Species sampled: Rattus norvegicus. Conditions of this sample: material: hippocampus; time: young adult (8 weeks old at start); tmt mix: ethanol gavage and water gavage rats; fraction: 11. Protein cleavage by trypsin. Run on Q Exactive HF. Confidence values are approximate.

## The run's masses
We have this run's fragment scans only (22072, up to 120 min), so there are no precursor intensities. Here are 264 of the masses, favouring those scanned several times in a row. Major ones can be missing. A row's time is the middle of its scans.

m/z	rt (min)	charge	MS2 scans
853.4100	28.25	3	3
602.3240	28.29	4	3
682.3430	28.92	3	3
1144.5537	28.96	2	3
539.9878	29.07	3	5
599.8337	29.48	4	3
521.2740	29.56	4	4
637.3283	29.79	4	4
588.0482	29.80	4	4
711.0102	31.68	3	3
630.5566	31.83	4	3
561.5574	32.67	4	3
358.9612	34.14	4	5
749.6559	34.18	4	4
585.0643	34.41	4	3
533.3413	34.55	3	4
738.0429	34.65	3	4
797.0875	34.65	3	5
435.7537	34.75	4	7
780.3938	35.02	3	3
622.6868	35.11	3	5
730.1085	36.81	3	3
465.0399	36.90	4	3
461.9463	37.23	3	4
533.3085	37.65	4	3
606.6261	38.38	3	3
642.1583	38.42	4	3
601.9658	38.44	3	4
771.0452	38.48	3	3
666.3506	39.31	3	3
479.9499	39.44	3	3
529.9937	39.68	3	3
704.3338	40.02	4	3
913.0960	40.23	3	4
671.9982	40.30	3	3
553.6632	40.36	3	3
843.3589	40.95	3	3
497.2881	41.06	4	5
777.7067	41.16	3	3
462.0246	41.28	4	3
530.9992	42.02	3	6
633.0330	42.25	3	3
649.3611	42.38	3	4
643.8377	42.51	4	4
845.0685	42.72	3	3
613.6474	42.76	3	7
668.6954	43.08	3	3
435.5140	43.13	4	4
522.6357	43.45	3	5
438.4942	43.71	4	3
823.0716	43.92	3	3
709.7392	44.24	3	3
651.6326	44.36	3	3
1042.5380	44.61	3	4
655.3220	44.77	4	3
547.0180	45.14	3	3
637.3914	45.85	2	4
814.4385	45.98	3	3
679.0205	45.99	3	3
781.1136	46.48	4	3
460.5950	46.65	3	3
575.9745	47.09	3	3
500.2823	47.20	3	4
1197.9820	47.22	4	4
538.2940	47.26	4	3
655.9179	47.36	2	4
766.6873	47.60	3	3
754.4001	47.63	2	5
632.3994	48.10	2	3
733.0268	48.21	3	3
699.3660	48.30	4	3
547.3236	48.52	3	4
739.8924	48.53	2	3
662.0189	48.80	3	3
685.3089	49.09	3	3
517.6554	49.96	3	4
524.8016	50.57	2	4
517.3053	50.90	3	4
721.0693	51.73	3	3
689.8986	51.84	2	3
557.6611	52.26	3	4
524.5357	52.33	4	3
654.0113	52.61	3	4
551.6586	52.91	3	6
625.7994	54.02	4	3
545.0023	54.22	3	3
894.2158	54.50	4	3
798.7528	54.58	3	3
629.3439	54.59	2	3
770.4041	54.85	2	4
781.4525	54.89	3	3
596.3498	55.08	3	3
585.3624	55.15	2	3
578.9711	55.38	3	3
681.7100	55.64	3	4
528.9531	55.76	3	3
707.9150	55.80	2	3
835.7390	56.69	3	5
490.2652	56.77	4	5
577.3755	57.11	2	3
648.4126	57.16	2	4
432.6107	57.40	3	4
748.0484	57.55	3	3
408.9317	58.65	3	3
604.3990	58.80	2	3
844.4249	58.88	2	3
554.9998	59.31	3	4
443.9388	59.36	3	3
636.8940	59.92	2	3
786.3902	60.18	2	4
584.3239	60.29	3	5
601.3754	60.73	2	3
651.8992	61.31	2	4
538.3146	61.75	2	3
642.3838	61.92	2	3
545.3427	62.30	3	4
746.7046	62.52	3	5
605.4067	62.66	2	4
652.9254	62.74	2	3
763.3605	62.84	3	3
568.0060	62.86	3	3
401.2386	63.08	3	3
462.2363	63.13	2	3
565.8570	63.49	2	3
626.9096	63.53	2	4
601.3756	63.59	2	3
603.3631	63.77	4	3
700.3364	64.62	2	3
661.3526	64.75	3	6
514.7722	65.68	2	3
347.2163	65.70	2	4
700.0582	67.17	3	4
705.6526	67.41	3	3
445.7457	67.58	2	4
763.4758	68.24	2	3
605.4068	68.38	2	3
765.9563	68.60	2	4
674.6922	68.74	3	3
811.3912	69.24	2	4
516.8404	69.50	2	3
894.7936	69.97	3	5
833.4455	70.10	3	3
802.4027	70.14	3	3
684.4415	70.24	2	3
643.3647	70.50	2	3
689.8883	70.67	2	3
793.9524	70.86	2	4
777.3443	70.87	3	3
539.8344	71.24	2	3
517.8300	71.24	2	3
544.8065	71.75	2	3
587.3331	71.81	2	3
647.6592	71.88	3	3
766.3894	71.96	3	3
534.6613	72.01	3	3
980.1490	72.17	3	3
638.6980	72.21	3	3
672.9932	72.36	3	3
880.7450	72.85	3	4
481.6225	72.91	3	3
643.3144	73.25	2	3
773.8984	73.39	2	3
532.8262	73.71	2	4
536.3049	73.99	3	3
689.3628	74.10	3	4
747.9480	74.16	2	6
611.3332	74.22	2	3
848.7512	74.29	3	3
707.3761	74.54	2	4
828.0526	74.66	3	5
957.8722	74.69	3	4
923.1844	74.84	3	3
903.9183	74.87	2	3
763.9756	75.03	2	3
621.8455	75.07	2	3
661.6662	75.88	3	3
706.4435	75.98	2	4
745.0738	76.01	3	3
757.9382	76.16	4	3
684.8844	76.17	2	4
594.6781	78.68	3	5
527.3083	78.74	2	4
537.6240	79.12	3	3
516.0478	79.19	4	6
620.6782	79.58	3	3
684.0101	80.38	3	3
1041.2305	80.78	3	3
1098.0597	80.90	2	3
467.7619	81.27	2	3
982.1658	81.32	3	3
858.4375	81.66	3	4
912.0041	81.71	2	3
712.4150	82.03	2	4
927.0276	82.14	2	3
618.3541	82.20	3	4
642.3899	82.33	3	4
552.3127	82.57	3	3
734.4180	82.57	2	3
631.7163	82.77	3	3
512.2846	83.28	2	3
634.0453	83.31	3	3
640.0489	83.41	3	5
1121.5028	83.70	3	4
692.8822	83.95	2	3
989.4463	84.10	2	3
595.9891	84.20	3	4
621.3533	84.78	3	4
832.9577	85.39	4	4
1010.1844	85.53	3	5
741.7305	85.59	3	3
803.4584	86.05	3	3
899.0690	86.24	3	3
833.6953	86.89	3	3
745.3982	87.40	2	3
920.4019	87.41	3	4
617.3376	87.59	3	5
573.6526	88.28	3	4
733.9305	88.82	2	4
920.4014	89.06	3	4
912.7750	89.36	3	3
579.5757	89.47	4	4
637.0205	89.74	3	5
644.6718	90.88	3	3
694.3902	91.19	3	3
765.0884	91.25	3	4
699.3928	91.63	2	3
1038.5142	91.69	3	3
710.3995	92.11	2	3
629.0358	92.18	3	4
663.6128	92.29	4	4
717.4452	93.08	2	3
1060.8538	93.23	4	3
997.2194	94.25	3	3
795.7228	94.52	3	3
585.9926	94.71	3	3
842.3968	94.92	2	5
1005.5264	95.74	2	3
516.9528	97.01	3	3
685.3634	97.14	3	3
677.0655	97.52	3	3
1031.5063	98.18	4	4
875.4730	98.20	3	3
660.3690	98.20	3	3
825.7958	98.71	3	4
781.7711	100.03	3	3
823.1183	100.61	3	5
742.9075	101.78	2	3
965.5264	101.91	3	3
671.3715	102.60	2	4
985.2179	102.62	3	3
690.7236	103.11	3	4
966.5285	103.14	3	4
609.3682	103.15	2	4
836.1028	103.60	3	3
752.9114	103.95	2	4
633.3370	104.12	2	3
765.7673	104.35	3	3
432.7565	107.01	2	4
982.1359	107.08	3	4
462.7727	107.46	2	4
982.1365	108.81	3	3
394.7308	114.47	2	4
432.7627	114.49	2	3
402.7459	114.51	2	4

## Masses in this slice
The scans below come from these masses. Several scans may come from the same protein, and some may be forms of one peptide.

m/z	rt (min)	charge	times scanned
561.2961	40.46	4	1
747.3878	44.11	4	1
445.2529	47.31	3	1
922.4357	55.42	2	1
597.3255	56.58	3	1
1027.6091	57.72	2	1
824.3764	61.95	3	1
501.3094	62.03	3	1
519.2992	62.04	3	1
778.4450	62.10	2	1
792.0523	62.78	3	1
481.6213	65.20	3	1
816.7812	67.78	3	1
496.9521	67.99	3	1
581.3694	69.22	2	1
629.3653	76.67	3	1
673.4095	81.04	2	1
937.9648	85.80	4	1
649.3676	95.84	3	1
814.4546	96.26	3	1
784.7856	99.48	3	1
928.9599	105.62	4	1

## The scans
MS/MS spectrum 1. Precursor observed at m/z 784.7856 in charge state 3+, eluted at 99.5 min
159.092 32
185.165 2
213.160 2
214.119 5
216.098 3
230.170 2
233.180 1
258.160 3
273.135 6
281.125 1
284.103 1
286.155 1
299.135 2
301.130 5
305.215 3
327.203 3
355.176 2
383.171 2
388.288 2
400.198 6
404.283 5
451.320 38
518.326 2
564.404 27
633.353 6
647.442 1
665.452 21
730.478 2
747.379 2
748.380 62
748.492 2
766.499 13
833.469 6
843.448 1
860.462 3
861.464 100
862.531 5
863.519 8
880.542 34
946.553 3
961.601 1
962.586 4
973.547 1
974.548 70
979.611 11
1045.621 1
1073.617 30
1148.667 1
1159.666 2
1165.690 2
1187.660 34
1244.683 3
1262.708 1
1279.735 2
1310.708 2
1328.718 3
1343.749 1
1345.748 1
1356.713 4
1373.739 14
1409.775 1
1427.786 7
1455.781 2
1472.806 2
Possible peptides:
  [+304.2071]-VNDDIIVNWVNTTLK[+304.2071] | very strong
Fragment annotation:
mz,ion
159.092,immonium W
185.165,internal IV-28
213.160,internal IV
214.119,internal VN
216.098,internal NT
258.160,internal WV-28
273.135,internal NW-28
286.155,internal WV
301.130,internal NW
305.215,tag ion
327.203,internal IVN
400.198,internal VNW
404.283,b1
451.320,y1
518.326,b2
564.404,y2
633.353,b3
647.442,y3-18
665.452,y3
748.380,b4
748.492,y4-18
766.499,y4
833.469,a5
843.448,b5-18
861.464,b5
862.531,y5-18
863.519,y5-17
880.542,y5
946.553,a6
961.601,y6-18
962.586,y6-17
974.548,b6
979.611,y6
1045.621,a7
1073.617,b7
1148.667,y7-17
1159.666,a8
1165.690,y7
1187.660,b8
1262.708,y8-17
1279.735,y8
1345.748,a9
1356.713,b9-17
1373.739,b9
1455.781,b10-17
1472.806,b10

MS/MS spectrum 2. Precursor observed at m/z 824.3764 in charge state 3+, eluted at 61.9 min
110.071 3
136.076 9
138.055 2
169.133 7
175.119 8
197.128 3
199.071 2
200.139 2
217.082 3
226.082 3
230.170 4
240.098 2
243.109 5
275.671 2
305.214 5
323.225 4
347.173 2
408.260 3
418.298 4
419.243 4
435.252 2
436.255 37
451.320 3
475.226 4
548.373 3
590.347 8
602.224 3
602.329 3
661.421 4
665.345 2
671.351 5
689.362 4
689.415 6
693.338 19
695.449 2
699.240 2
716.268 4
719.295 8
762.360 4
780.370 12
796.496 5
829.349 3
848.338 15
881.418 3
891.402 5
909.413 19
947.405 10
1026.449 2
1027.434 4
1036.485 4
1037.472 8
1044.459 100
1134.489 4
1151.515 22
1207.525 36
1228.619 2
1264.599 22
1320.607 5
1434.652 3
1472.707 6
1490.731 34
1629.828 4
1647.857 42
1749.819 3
Possible peptides:
  [+304.2071]-MPC[+57.0215]SEQNLYPVEDENGER | very strong
Fragment annotation:
mz,ion
136.076,immonium Y
169.133,internal PV-28
175.119,y1
197.128,internal PV
199.071,internal SE-18
217.082,internal SE
243.109,internal QN
305.214,tag ion
408.260,a1
436.255,b1
475.226,y4
602.224,internal PC[+57.0215]SEQ
665.345,a3
693.338,b3
716.268,internal PC[+57.0215]SEQN
719.295,y6
762.360,b4-18
780.370,b4
848.338,y7
881.418,a5
891.402,b5-18
909.413,b5
947.405,y8
1026.449,y9-18
1027.434,y9-17
1037.472,b6
1044.459,y9
1134.489,b7-17
1151.515,b7
1207.525,y10
1264.599,b8
1320.607,y11
1434.652,y12

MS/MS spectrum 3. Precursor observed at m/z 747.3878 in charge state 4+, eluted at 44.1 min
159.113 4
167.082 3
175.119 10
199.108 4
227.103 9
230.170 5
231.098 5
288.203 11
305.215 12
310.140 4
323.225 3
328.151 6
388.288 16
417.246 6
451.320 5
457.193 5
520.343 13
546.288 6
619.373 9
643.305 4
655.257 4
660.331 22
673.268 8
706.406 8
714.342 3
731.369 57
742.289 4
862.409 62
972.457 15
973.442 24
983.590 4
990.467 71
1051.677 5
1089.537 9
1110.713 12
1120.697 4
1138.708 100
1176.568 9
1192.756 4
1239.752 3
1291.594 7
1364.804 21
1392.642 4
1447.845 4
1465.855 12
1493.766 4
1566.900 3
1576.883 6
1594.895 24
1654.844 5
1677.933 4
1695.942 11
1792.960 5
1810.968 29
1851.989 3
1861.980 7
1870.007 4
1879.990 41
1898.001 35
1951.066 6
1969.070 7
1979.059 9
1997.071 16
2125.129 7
Possible peptides:
  SK[+304.2071]GEK[+304.2071]PETETDSVQMANEELR | very strong
Fragment annotation:
mz,ion
175.119,y1
199.108,internal PE-28
227.103,internal PE
231.098,internal ET
288.203,y2
305.215,tag ion
310.140,internal PET-18
328.151,internal PET
417.246,y3
457.193,internal PETE
520.343,b2
546.288,y4
619.373,internal K[+304.2071]GE
643.305,y5-17
660.331,y5
673.268,internal PETETD
706.406,b4
714.342,y6-17
731.369,y6
862.409,y7
972.457,y8-18
973.442,y8-17
990.467,y8
1051.677,internal K[+304.2071]GEK[+304.2071]
1089.537,y9
1110.713,a5
1120.697,b5-18
1138.708,b5
1176.568,y10
1291.594,y11
1364.804,b7
1392.642,y12
1447.845,b8-18
1465.855,b8
1493.766,precursor^2
1566.900,a9
1576.883,b9-18
1594.895,b9
1677.933,b10-18
1695.942,b10
1792.960,b11-18
1810.968,b11
1870.007,a12
1879.990,b12-18
1898.001,b12
1969.070,a13
1979.059,b13-18
1997.071,b13
2125.129,b14

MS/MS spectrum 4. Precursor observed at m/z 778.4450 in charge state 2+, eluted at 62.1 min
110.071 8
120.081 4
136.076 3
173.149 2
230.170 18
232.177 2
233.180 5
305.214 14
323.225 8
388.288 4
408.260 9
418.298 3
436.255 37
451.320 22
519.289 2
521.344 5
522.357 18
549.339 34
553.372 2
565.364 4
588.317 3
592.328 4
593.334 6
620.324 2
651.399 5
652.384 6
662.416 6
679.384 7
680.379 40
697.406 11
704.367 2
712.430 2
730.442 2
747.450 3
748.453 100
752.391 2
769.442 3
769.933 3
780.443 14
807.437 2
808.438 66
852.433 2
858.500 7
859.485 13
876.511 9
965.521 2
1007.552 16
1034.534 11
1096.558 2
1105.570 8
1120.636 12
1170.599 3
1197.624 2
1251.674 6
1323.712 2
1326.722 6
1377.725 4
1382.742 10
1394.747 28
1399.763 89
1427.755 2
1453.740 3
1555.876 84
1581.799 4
Possible peptides:
  [+304.2071]-MLMQPEAK[+304.2071] | very strong
Fragment annotation:
mz,ion
305.214,tag ion
408.260,a1
436.255,b1
451.320,y1
521.344,a2
522.357,y2
549.339,b2
651.399,y3
652.384,a3
680.379,b3
730.442,y4-18
748.453,y4
769.442,precursor-18^2
769.933,precursor-17^2
780.443,a4
808.438,b4
858.500,y5-18
859.485,y5-17
876.511,y5
1007.552,y6
1034.534,b6
1105.570,b7
1120.636,y7
1555.876,precursor

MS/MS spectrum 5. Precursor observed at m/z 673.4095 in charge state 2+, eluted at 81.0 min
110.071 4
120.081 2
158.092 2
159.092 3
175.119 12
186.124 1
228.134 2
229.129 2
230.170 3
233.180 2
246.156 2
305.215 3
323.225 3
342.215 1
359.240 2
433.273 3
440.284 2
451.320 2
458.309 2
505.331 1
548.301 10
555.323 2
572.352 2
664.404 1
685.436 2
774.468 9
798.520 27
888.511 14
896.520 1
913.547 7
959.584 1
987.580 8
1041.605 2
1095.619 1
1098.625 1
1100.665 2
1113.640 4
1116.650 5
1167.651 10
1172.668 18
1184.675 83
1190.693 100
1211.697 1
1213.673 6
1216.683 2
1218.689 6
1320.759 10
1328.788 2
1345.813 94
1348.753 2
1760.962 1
Possible peptides:
  [+304.2071]-QDLLNVLAR | very strong
Fragment annotation:
mz,ion
158.092,y1-17
175.119,y1
229.129,y2-17
246.156,y2
305.215,tag ion
342.215,y3-17
359.240,y3
433.273,b1
440.284,internal LLNV
458.309,y4
548.301,b2
555.323,y5-17
572.352,y5
664.404,precursor-18^2
685.436,y6
774.468,b4
798.520,y7
888.511,b5
896.520,y8-17
913.547,y8
959.584,a6
987.580,b6
1100.665,b7
1345.813,precursor

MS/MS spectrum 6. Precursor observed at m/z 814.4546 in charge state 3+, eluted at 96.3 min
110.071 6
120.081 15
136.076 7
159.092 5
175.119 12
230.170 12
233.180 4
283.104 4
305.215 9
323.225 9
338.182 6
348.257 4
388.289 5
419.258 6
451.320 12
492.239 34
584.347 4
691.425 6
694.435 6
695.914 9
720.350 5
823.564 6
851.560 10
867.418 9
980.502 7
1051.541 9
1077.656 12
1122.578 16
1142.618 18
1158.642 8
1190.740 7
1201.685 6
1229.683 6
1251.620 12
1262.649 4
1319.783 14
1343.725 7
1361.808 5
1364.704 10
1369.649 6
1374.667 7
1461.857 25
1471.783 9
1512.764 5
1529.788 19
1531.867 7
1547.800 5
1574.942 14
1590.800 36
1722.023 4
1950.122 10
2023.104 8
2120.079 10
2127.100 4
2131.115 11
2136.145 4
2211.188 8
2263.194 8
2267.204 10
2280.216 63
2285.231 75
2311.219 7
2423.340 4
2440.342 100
Possible peptides:
  [+304.2071]-NK[+304.2071]PEIEAALFLDWMR | very strong
Fragment annotation:
mz,ion
120.081,immonium F
159.092,immonium W
175.119,y1
305.215,tag ion
419.258,b1
492.239,y3
695.914,b7^2
720.350,y5
823.564,a2
851.560,b2
867.418,y6
980.502,y7
1051.541,y8
1077.656,b4
1122.578,y9
1190.740,b5
1251.620,y10
1319.783,b6
1364.704,y11
1461.857,b8
1574.942,b9
1590.800,y13
1722.023,b10
1950.122,b12
2023.104,y14

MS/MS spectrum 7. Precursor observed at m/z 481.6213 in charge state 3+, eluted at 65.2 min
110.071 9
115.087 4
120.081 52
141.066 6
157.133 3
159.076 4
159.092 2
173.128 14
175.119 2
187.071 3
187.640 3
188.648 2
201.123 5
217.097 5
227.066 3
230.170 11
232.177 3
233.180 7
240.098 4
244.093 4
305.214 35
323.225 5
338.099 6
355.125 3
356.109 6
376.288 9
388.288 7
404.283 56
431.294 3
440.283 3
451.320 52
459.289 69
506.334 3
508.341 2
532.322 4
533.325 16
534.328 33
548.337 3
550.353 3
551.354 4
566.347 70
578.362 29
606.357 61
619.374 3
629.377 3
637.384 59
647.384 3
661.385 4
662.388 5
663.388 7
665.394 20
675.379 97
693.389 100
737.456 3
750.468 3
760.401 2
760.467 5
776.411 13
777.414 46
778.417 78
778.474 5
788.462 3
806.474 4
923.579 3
Possible peptides:
  [+304.2071]-PGFSIADK[+304.2071] | very strong
Fragment annotation:
mz,ion
120.081,immonium F
159.076,internal AD-28
173.128,internal SI-28
187.071,internal AD
201.123,internal SI
305.214,tag ion
431.294,a2
451.320,y1
459.289,b2
548.337,y2-18
566.347,y2
578.362,a3
606.357,b3
619.374,y3-18
637.384,y3
665.394,a4
675.379,b4-18
693.389,b4
750.468,y4
778.474,a5
788.462,b5-18
806.474,b5

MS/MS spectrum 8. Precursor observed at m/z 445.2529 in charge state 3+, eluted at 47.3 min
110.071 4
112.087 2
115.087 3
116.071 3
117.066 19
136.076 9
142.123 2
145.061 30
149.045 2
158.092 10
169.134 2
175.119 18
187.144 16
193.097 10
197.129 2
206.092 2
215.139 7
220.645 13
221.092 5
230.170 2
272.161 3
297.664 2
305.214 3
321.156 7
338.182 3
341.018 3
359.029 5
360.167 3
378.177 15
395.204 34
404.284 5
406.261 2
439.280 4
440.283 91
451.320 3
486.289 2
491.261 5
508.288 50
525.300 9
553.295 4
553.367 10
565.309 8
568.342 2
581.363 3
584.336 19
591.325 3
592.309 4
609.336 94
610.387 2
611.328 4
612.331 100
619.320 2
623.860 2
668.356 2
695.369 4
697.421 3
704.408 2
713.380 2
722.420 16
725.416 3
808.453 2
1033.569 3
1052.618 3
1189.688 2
Possible peptides:
  [+304.2071]-SGYITIGYR | very strong
Fragment annotation:
mz,ion
112.087,immonium R-17
136.076,immonium Y
158.092,y1-17
175.119,y1
187.144,internal IT-28
193.097,internal GY-28
197.129,internal IT-18
215.139,internal IT
221.092,internal GY
272.161,internal TIG
305.214,tag ion
321.156,y2-17
338.182,y2
378.177,y3-17
395.204,y3
491.261,y4-17
508.288,y4
584.336,a3
591.325,y5-18
592.309,y5-17
609.336,y5
612.331,b3
697.421,a4
704.408,y6-18
722.420,y6
725.416,b4
808.453,b5-18

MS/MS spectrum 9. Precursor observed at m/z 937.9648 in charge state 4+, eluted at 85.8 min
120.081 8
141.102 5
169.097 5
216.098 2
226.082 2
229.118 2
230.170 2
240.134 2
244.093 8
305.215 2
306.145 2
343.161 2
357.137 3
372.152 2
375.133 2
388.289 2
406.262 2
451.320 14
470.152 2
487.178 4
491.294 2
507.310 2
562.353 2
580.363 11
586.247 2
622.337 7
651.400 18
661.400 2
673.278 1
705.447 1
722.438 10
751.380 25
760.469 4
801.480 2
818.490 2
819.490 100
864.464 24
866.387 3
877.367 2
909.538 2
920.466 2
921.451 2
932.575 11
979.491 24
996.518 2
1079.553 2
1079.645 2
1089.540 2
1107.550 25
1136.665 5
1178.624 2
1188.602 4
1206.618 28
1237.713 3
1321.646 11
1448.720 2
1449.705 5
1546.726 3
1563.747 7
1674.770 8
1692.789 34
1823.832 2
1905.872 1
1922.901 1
Possible peptides:
  [+304.2071]-TTDELDQVDQNEMVSASESQTGFLPAAEK[+304.2071] | very strong
Fragment annotation:
mz,ion
120.081,immonium F
141.102,internal PA-28
169.097,internal PA
216.098,internal SQ
229.118,internal LD
240.134,internal PAA
244.093,internal DQ
305.215,tag ion
306.145,internal TGF
343.161,internal DQV
372.152,internal QNE
375.133,internal NEM
406.262,b1
451.320,y1
487.178,internal DQNE
507.310,b2
562.353,y2-18
580.363,y2
622.337,b3
651.400,y3
722.438,y4
751.380,b4
801.480,y5-18
819.490,y5
864.464,b5
932.575,y6
979.491,b6
1079.553,a7
1079.645,y7
1089.540,b7-18
1107.550,b7
1136.665,y8
1178.624,a8
1188.602,b8-18
1206.618,b8
1237.713,y9
1321.646,b9
1449.705,b10
1546.726,b11-17
1563.747,b11
1674.770,b12-18
1692.789,b12
1823.832,b13
1905.872,b14-17
1922.901,b14

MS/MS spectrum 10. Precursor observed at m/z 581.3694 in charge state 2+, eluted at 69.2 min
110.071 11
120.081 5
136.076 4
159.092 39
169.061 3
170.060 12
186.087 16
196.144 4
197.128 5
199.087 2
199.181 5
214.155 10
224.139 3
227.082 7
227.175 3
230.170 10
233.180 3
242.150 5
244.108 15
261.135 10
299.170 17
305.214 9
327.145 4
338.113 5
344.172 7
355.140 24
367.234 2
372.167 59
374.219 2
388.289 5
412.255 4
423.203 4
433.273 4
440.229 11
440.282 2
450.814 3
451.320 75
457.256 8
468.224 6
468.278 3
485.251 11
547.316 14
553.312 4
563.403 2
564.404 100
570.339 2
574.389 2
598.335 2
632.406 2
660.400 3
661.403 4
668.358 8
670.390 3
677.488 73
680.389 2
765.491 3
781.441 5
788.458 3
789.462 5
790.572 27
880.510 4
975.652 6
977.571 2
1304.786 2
Possible peptides:
  WGQIILK[+304.2071] | very strong
Fragment annotation:
mz,ion
159.092,immonium W
186.087,internal GQ
199.181,internal II-28
214.155,internal QI-28
227.175,internal II
242.150,internal QI
244.108,b2
299.170,internal GQI
305.214,tag ion
344.172,a3
355.140,b3-17
372.167,b3
412.255,internal GQII
451.320,y1
457.256,a4
468.224,b4-17
485.251,b4
564.404,y2
570.339,a5
598.335,b5
677.488,y3
790.572,y4
975.652,y6

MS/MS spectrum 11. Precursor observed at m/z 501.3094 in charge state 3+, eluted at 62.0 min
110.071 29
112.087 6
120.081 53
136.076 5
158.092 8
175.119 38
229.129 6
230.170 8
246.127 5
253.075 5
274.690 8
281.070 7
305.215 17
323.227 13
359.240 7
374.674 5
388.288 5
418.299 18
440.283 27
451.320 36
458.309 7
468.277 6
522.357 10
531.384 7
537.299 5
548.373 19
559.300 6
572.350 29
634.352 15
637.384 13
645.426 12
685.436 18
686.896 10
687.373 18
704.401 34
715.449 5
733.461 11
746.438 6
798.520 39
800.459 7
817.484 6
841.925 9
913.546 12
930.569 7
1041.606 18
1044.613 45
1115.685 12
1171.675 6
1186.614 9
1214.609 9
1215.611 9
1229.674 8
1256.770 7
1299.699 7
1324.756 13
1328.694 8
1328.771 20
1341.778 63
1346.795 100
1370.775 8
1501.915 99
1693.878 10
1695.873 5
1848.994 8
Compared with scan 5, the neutral mass is about 156.10 Da heavier. The peaks in common include scan 5's y1, y3, y4, y5, y6, y7 and y8. Moved by the same mass: scan 5's b2 to 704.401 (b3 here), b4 to 930.569 (b5 here), b5 to 1044.613 (b6 here), b7 to 1256.770 (b8 here).
Possible peptides:
  [+304.2071]-RQDLLNVLAR | very strong
Fragment annotation:
mz,ion
112.087,immonium R-17
158.092,y1-17
175.119,y1
229.129,y2-17
305.215,tag ion
359.240,y3
458.309,y4
572.350,y5
685.436,y6
687.373,b3-17
704.401,b3
798.520,y7
800.459,b4-17
817.484,b4
913.546,y8
930.569,b5
1041.606,y9
1044.613,b6
1256.770,b8
1501.915,precursor

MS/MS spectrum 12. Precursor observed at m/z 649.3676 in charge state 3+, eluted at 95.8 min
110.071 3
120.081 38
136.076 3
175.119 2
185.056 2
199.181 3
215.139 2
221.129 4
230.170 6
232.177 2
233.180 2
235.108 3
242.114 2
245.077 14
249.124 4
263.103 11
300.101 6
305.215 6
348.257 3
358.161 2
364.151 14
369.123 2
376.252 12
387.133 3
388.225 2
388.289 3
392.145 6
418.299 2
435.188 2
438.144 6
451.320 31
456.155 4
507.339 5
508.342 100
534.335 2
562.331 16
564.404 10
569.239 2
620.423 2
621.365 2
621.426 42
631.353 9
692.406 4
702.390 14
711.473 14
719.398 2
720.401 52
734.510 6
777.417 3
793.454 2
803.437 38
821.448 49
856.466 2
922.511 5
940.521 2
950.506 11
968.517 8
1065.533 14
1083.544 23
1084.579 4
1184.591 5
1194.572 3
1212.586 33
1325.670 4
Possible peptides:
  [+304.2071]-AWSATFDELIGK[+304.2071] | very strong
Fragment annotation:
mz,ion
120.081,immonium F
221.129,internal TF-28
235.108,internal FD-28
245.077,internal DE
249.124,internal TF
263.103,internal FD
305.215,tag ion
348.257,a1
358.161,internal DEL
364.151,internal TFD
376.252,b1
392.145,internal FDE
435.188,internal ATFD
451.320,y1
508.342,y2
534.335,a2
562.331,b2
621.365,a3
621.426,y3
631.353,b3-18
692.406,a4
702.390,b4-18
720.401,b4
734.510,y4
777.417,y11-17^2
793.454,a5
803.437,b5-18
821.448,b5
940.521,a6
950.506,b6-18
968.517,b6
1065.533,b7-18
1083.544,b7
1184.591,a8
1194.572,b8-18
1212.586,b8
1325.670,b9

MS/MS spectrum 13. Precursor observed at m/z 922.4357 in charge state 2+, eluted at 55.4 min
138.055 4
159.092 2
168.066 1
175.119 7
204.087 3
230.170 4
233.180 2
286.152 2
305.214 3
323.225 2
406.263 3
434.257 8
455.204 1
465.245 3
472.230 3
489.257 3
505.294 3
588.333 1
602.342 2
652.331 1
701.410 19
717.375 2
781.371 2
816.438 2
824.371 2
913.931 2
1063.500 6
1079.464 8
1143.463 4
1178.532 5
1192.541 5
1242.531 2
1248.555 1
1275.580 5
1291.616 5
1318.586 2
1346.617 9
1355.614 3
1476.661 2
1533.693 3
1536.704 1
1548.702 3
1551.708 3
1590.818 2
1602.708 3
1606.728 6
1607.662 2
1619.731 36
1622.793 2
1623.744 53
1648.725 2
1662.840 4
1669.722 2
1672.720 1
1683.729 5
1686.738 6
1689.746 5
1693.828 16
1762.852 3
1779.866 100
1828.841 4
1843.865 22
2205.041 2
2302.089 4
Possible peptides:
  [+304.2071]-EAM[+15.9949]EC[+57.0215]SDVIWQR | very strong
Fragment annotation:
mz,ion
159.092,immonium W
175.119,y1
286.152,y2-17
305.214,tag ion
406.263,a1
434.257,b1
472.230,y3-17
489.257,y3
505.294,b2
588.333,b3-64
602.342,y4
652.331,b3
701.410,y5
717.375,b4-64
781.371,b4
816.438,y6
913.931,precursor-17^2
1063.500,y8
1079.464,b7-64
1143.463,b7
1178.532,b8-64
1192.541,y9
1242.531,b8
1275.580,y10-64
1291.616,b9-64
1346.617,y11-64
1355.614,b9
1843.865,precursor

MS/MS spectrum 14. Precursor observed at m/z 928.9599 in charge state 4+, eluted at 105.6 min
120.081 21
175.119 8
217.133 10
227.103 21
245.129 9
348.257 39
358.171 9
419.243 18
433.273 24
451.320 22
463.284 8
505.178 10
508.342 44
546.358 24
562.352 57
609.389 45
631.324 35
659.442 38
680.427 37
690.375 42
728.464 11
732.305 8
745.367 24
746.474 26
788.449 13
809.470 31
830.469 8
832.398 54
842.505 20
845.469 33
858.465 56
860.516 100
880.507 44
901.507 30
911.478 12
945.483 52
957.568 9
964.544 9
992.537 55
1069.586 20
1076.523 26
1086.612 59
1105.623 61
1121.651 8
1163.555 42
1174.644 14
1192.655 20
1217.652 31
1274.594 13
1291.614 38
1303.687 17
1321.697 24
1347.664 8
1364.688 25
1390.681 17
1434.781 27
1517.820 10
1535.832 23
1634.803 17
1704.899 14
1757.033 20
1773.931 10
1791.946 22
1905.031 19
Possible peptides:
  [+304.2071]-QLLSNPEMM[+15.9949]VQIMENPFVQSMLSNPDLMR | strong
  [+304.2071]-QLLSNPEM[+15.9949]MVQIMENPFVQSMLSNPDLMR | very weak
Positional isomers that this scan does not fully resolve.
Fragment annotation for the first candidate:
mz,ion
120.081,immonium F
175.119,y1
217.133,internal PF-28
227.103,internal PE
245.129,internal PF
419.243,y3
433.273,b1
505.178,internal PEMM[+15.9949]
546.358,b2
631.324,y5
659.442,b3
728.464,b4-18
732.305,internal PEMM[+15.9949]VQ
745.367,y6
746.474,b4
832.398,y7
842.505,b5-18
860.516,b5
945.483,y8
957.568,b6
1069.586,b7-17
1076.523,y9
1086.612,b7
1163.555,y10
1217.652,b8
1274.594,y11-17
1291.614,y11
1347.664,b9-17
1364.688,b9
1390.681,y12
1634.803,y14
1704.899,b12

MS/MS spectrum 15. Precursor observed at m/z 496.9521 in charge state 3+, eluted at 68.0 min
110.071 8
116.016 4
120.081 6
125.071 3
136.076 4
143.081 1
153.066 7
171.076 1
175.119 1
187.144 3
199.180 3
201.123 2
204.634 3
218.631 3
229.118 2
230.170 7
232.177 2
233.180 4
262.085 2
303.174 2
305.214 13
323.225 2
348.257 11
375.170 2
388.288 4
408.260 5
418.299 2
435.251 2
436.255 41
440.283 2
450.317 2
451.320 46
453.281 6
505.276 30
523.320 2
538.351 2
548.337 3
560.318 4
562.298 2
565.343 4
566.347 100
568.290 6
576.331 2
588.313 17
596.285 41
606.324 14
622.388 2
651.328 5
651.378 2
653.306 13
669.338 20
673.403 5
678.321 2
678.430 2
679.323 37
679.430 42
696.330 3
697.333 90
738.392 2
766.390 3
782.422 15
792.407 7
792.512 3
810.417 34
Possible peptides:
  [+304.2071]-MC[+57.0215]TLIDK[+304.2071] | very strong
Fragment annotation:
mz,ion
201.123,internal ID-28
229.118,internal ID
262.085,internal C[+57.0215]T
305.214,tag ion
375.170,internal C[+57.0215]TL
408.260,a1
436.255,b1
451.320,y1
548.337,y2-18
566.347,y2
568.290,a2
596.285,b2
669.338,a3
679.323,b3-18
679.430,y3
697.333,b3
782.422,a4
792.407,b4-18
792.512,y4
810.417,b4

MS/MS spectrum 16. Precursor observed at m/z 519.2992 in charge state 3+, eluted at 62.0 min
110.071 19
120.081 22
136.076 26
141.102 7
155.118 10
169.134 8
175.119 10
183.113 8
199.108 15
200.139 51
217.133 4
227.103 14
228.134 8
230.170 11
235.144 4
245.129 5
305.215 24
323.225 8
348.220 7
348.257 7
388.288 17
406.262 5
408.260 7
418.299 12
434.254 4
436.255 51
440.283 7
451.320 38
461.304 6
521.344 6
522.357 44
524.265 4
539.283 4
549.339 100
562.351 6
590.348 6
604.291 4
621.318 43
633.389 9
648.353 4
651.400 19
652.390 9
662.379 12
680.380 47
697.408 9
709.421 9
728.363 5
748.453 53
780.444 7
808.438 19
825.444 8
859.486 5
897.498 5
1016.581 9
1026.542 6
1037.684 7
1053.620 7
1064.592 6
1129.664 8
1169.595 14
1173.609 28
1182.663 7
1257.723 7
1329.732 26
Same neutral mass as scan 4, in a different charge state and at about the same time. Recurring here: scan 4's b1, b2, b3, b4, y1, y2, y3 and y4.
Possible peptides:
  [+304.2071]-MLMQPEAK[+304.2071] | very strong
Fragment annotation:
mz,ion
199.108,internal PE-28
227.103,internal PE
305.215,tag ion
408.260,a1
436.255,b1
451.320,y1
521.344,a2
522.357,y2
549.339,b2
633.389,y3-18
651.400,y3
652.390,a3
680.380,b3
748.453,y4
780.444,a4
808.438,b4
859.486,y5-17

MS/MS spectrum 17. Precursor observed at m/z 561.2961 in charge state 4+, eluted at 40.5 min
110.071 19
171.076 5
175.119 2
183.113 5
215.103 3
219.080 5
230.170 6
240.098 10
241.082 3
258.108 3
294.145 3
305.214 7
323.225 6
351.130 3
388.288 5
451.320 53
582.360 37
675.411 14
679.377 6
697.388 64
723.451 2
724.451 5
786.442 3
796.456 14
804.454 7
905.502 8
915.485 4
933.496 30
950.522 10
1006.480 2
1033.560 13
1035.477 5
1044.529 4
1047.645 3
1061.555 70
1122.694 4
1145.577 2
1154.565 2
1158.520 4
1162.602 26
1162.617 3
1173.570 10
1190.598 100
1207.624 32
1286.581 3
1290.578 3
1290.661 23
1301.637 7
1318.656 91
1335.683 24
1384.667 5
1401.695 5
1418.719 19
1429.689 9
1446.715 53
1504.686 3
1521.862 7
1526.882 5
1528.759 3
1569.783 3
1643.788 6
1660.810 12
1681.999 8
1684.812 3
Possible peptides:
  [+304.2071]-RVDEEQEQQVDMK[+304.2071] | very strong
Fragment annotation:
mz,ion
215.103,internal VD
240.098,internal EQ-18
258.108,internal EQ
305.214,tag ion
451.320,y1
582.360,y2
675.411,b3
679.377,y3-18
697.388,y3
786.442,b4-18
796.456,y4
804.454,b4
905.502,a5
915.485,b5-18
933.496,b5
1033.560,a6
1044.529,b6-17
1061.555,b6
1162.602,a7
1173.570,b7-17
1190.598,b7
1290.661,a8
1301.637,b8-17
1318.656,b8
1418.719,a9
1429.689,b9-17
1446.715,b9
1528.759,b10-17
1643.788,b11-17
1660.810,b11

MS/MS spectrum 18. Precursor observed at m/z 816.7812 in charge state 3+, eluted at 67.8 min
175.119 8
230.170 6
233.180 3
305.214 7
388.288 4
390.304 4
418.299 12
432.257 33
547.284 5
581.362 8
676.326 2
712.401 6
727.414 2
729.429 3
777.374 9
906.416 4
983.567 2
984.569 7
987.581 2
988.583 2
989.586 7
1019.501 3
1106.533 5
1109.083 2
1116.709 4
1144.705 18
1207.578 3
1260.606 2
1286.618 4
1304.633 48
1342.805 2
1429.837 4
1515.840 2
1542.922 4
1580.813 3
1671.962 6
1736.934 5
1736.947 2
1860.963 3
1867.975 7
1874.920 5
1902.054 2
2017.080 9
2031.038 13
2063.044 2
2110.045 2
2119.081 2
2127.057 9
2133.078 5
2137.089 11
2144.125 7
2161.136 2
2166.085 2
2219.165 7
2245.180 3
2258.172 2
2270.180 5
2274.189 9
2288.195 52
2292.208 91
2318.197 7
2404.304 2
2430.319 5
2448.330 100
Possible peptides:
  [+304.2071]-LYMK[+304.2071]PTSLETEDGSIR | very strong
Fragment annotation:
mz,ion
175.119,y1
305.214,tag ion
390.304,a1
418.299,b1
432.257,y4
547.284,y5
581.362,b2
676.326,y6
712.401,b3
727.414,internal YMK[+304.2071]
777.374,y7
906.416,y8
1019.501,y9
1106.533,y10
1116.709,a4
1144.705,b4
1207.578,y11
1286.618,y12-18
1304.633,y12
1342.805,b6
1429.837,b7
1542.922,b8
1671.962,b9
1736.934,y13
1867.975,y14
1902.054,b11
2017.080,b12
2031.038,y15
2144.125,b14-17
2161.136,b14
2448.330,precursor

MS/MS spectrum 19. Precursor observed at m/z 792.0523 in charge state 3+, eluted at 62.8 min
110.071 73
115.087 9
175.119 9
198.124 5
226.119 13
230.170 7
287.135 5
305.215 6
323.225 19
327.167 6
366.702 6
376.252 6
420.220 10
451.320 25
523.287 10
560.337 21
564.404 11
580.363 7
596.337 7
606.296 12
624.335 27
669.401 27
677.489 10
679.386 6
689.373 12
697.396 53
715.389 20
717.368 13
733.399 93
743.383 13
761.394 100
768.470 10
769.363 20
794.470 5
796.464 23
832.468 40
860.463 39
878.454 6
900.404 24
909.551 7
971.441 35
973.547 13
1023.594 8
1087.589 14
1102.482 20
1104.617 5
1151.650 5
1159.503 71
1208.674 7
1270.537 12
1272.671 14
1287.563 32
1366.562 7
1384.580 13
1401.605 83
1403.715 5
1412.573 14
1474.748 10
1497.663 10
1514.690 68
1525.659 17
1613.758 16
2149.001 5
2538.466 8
Possible peptides:
  [+304.2071]-AM[+15.9949]THVINQGMAMYWGTSR | very strong
Fragment annotation:
mz,ion
110.071,immonium H
175.119,y1
305.215,tag ion
376.252,b1
420.220,y4
523.287,b2
560.337,b3-64
596.337,a3
606.296,y5
624.335,b3
697.396,b4-64
733.399,a4
743.383,b4-18
761.394,b4
769.363,y6
796.464,b5-64
832.468,a5
860.463,b5
900.404,y7
909.551,b6-64
971.441,y8
973.547,b6
1023.594,b7-64
1087.589,b7
1102.482,y9
1151.650,b8-64
1159.503,y10
1208.674,b9-64
1270.537,y11-17
1272.671,b9
1287.563,y11
1384.580,y12-17
1401.605,y12
1403.715,b10
1474.748,b11
1497.663,y13-17
1514.690,y13
1613.758,y14

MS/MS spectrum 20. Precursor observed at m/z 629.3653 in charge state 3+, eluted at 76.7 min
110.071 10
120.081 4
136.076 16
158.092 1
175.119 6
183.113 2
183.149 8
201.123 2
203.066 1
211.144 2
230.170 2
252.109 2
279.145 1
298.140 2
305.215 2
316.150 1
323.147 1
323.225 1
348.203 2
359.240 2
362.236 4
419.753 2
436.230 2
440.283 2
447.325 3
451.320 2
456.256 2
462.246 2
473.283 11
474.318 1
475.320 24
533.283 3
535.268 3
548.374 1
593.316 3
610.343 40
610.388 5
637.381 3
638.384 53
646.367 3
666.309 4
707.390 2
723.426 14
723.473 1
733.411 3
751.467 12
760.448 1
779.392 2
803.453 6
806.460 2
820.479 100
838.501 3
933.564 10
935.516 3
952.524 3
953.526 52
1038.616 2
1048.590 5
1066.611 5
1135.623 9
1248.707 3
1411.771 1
Possible peptides:
  [+304.2071]-GLYLSDIPIHNALR | very strong
Fragment annotation:
mz,ion
110.071,immonium H
136.076,immonium Y
158.092,y1-17
175.119,y1
183.113,internal LS-18
183.149,internal IP-28
201.123,internal LS
203.066,internal SD
211.144,internal IP
252.109,internal HN
298.140,internal LSD-18
305.215,tag ion
316.150,internal LSD
323.147,internal HNA
348.203,internal PIH
359.240,y3
362.236,b1
436.230,internal IHNA
447.325,a2
456.256,y4-17
462.246,internal PIHN
473.283,y4
475.320,b2
533.283,internal PIHNA
593.316,y5-17
610.343,y5
610.388,a3
638.384,b3
646.367,internal PIHNAL
723.426,y6
723.473,a4
751.467,b4
803.453,y7-17
820.479,y7
838.501,b5
933.564,y8
935.516,b6-18
953.526,b6
1038.616,a7
1048.590,y9
1066.611,b7
1135.623,y10
1248.707,y11
1411.771,y12

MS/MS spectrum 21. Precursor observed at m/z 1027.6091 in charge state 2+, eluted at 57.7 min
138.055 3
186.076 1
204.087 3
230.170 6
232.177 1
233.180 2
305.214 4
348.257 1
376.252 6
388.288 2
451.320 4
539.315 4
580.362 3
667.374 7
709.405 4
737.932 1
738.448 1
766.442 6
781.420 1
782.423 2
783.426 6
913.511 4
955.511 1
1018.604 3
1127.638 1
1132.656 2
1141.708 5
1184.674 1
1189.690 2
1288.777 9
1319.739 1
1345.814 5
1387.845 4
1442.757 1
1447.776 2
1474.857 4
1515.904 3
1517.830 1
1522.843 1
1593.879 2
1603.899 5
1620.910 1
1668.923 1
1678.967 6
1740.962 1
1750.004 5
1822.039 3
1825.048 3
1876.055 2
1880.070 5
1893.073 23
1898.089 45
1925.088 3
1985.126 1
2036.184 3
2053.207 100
Possible peptides:
  [+304.2071]-AYQVFK[+304.2071]EEK[+304.2071] | very strong
Fragment annotation:
mz,ion
305.214,tag ion
348.257,a1
376.252,b1
451.320,y1
539.315,b2
580.362,y2
667.374,b3
709.405,y3
737.932,b7^2
738.448,a4
766.442,b4
913.511,b5
1018.604,precursor-18^2
1141.708,y4
1288.777,y5
1345.814,b6
1387.845,y6
1474.857,b7
1515.904,y7
1603.899,b8
1678.967,y8

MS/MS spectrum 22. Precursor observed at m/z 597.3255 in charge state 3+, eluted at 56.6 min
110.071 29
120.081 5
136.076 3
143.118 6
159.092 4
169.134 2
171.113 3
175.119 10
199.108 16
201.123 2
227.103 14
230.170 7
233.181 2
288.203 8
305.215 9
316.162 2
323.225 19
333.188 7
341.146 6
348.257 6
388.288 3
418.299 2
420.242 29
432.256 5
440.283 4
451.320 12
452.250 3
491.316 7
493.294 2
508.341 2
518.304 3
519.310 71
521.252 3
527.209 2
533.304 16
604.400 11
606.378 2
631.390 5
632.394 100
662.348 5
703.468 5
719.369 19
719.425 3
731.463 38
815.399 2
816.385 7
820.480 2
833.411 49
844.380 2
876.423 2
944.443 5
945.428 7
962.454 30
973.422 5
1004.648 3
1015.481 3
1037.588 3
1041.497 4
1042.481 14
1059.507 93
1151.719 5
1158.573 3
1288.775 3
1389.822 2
Possible peptides:
  [+304.2071]-DVIVPENGETVGTR | very strong
Fragment annotation:
mz,ion
175.119,y1
199.108,internal PE-28
201.123,internal TV
227.103,internal PE
305.215,tag ion
316.162,y3-17
333.188,y3
341.146,internal PEN
420.242,b1
432.256,y4
491.316,a2
519.310,b2
521.252,y10-18^2
527.209,internal PENGE
533.304,y5
604.400,a3
632.394,b3
662.348,y6
703.468,a4
719.369,y7
731.463,b4
815.399,y8-18
816.385,y8-17
833.411,y8
944.443,y9-18
945.428,y9-17
962.454,y9
1041.497,y10-18
1042.481,y10-17
1059.507,y10
1158.573,y11

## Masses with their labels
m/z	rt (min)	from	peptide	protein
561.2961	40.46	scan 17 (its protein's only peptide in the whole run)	[+304.2071]-RVDEEQEQQVDMK[+304.2071]	Man2a2 (rests on one peptide)
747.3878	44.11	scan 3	SK[+304.2071]GEK[+304.2071]PETETDSVQMANEELR	Jakmip1
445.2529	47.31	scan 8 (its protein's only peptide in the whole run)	[+304.2071]-SGYITIGYR	Kctd12 (rests on one peptide)
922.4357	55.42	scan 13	[+304.2071]-EAM[+15.9949]EC[+57.0215]SDVIWQR	Lancl2
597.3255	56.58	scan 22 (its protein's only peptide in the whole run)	[+304.2071]-DVIVPENGETVGTR	Dstyk (rests on one peptide)
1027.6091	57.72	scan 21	[+304.2071]-AYQVFK[+304.2071]EEK[+304.2071]	Lancl2
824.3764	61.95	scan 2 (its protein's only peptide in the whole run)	[+304.2071]-MPC[+57.0215]SEQNLYPVEDENGER	Parg (rests on one peptide)
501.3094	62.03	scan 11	[+304.2071]-RQDLLNVLAR	Ccdc47
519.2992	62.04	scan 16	[+304.2071]-MLMQPEAK[+304.2071]	Lancl2
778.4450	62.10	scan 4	[+304.2071]-MLMQPEAK[+304.2071]	Lancl2
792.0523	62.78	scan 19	[+304.2071]-AM[+15.9949]THVINQGMAMYWGTSR	Kcnab2 (or a close relative)
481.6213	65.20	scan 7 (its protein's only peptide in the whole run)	[+304.2071]-PGFSIADK[+304.2071]	Rpl11 (rests on one peptide)
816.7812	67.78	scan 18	[+304.2071]-LYMK[+304.2071]PTSLETEDGSIR	Elp2
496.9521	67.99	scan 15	[+304.2071]-MC[+57.0215]TLIDK[+304.2071]	Copa
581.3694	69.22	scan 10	WGQIILK[+304.2071]	Rnpep
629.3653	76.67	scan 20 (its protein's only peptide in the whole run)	[+304.2071]-GLYLSDIPIHNALR	Gucy1a1 (rests on one peptide)
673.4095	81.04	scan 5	[+304.2071]-QDLLNVLAR	Ccdc47
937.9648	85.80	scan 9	[+304.2071]-TTDELDQVDQNEMVSASESQTGFLPAAEK[+304.2071]	Slc7a1
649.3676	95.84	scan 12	[+304.2071]-AWSATFDELIGK[+304.2071]	Slc7a1
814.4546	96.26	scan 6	[+304.2071]-NK[+304.2071]PEIEAALFLDWMR	Dmd
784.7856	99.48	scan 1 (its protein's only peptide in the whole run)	[+304.2071]-VNDDIIVNWVNTTLK[+304.2071]	Lcp1 (rests on one peptide)
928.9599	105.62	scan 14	[+304.2071]-QLLSNPEMM[+15.9949]VQIMENPFVQSMLSNPDLMR (site uncertain)	Ubqln1

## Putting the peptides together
- Scans 4, 13, 16 and 21: 3 peptides of LanC like glutathione S-transferase 2 (Lancl2, A0ABK0LJ32). These scans cover residues 336-343, 398-406 and 410-421 of its 514 residues.
- Scans 5 and 11: 2 peptides of PAT complex subunit CCDC47 (Ccdc47, Q5U2X6). These scans cover residues 227-236 of its 483 residues.
- Scans 9 and 12: 2 peptides of High affinity cationic amino acid transporter 1 (Slc7a1, P30823). These scans cover residues 131-142 and 441-469 of its 624 residues.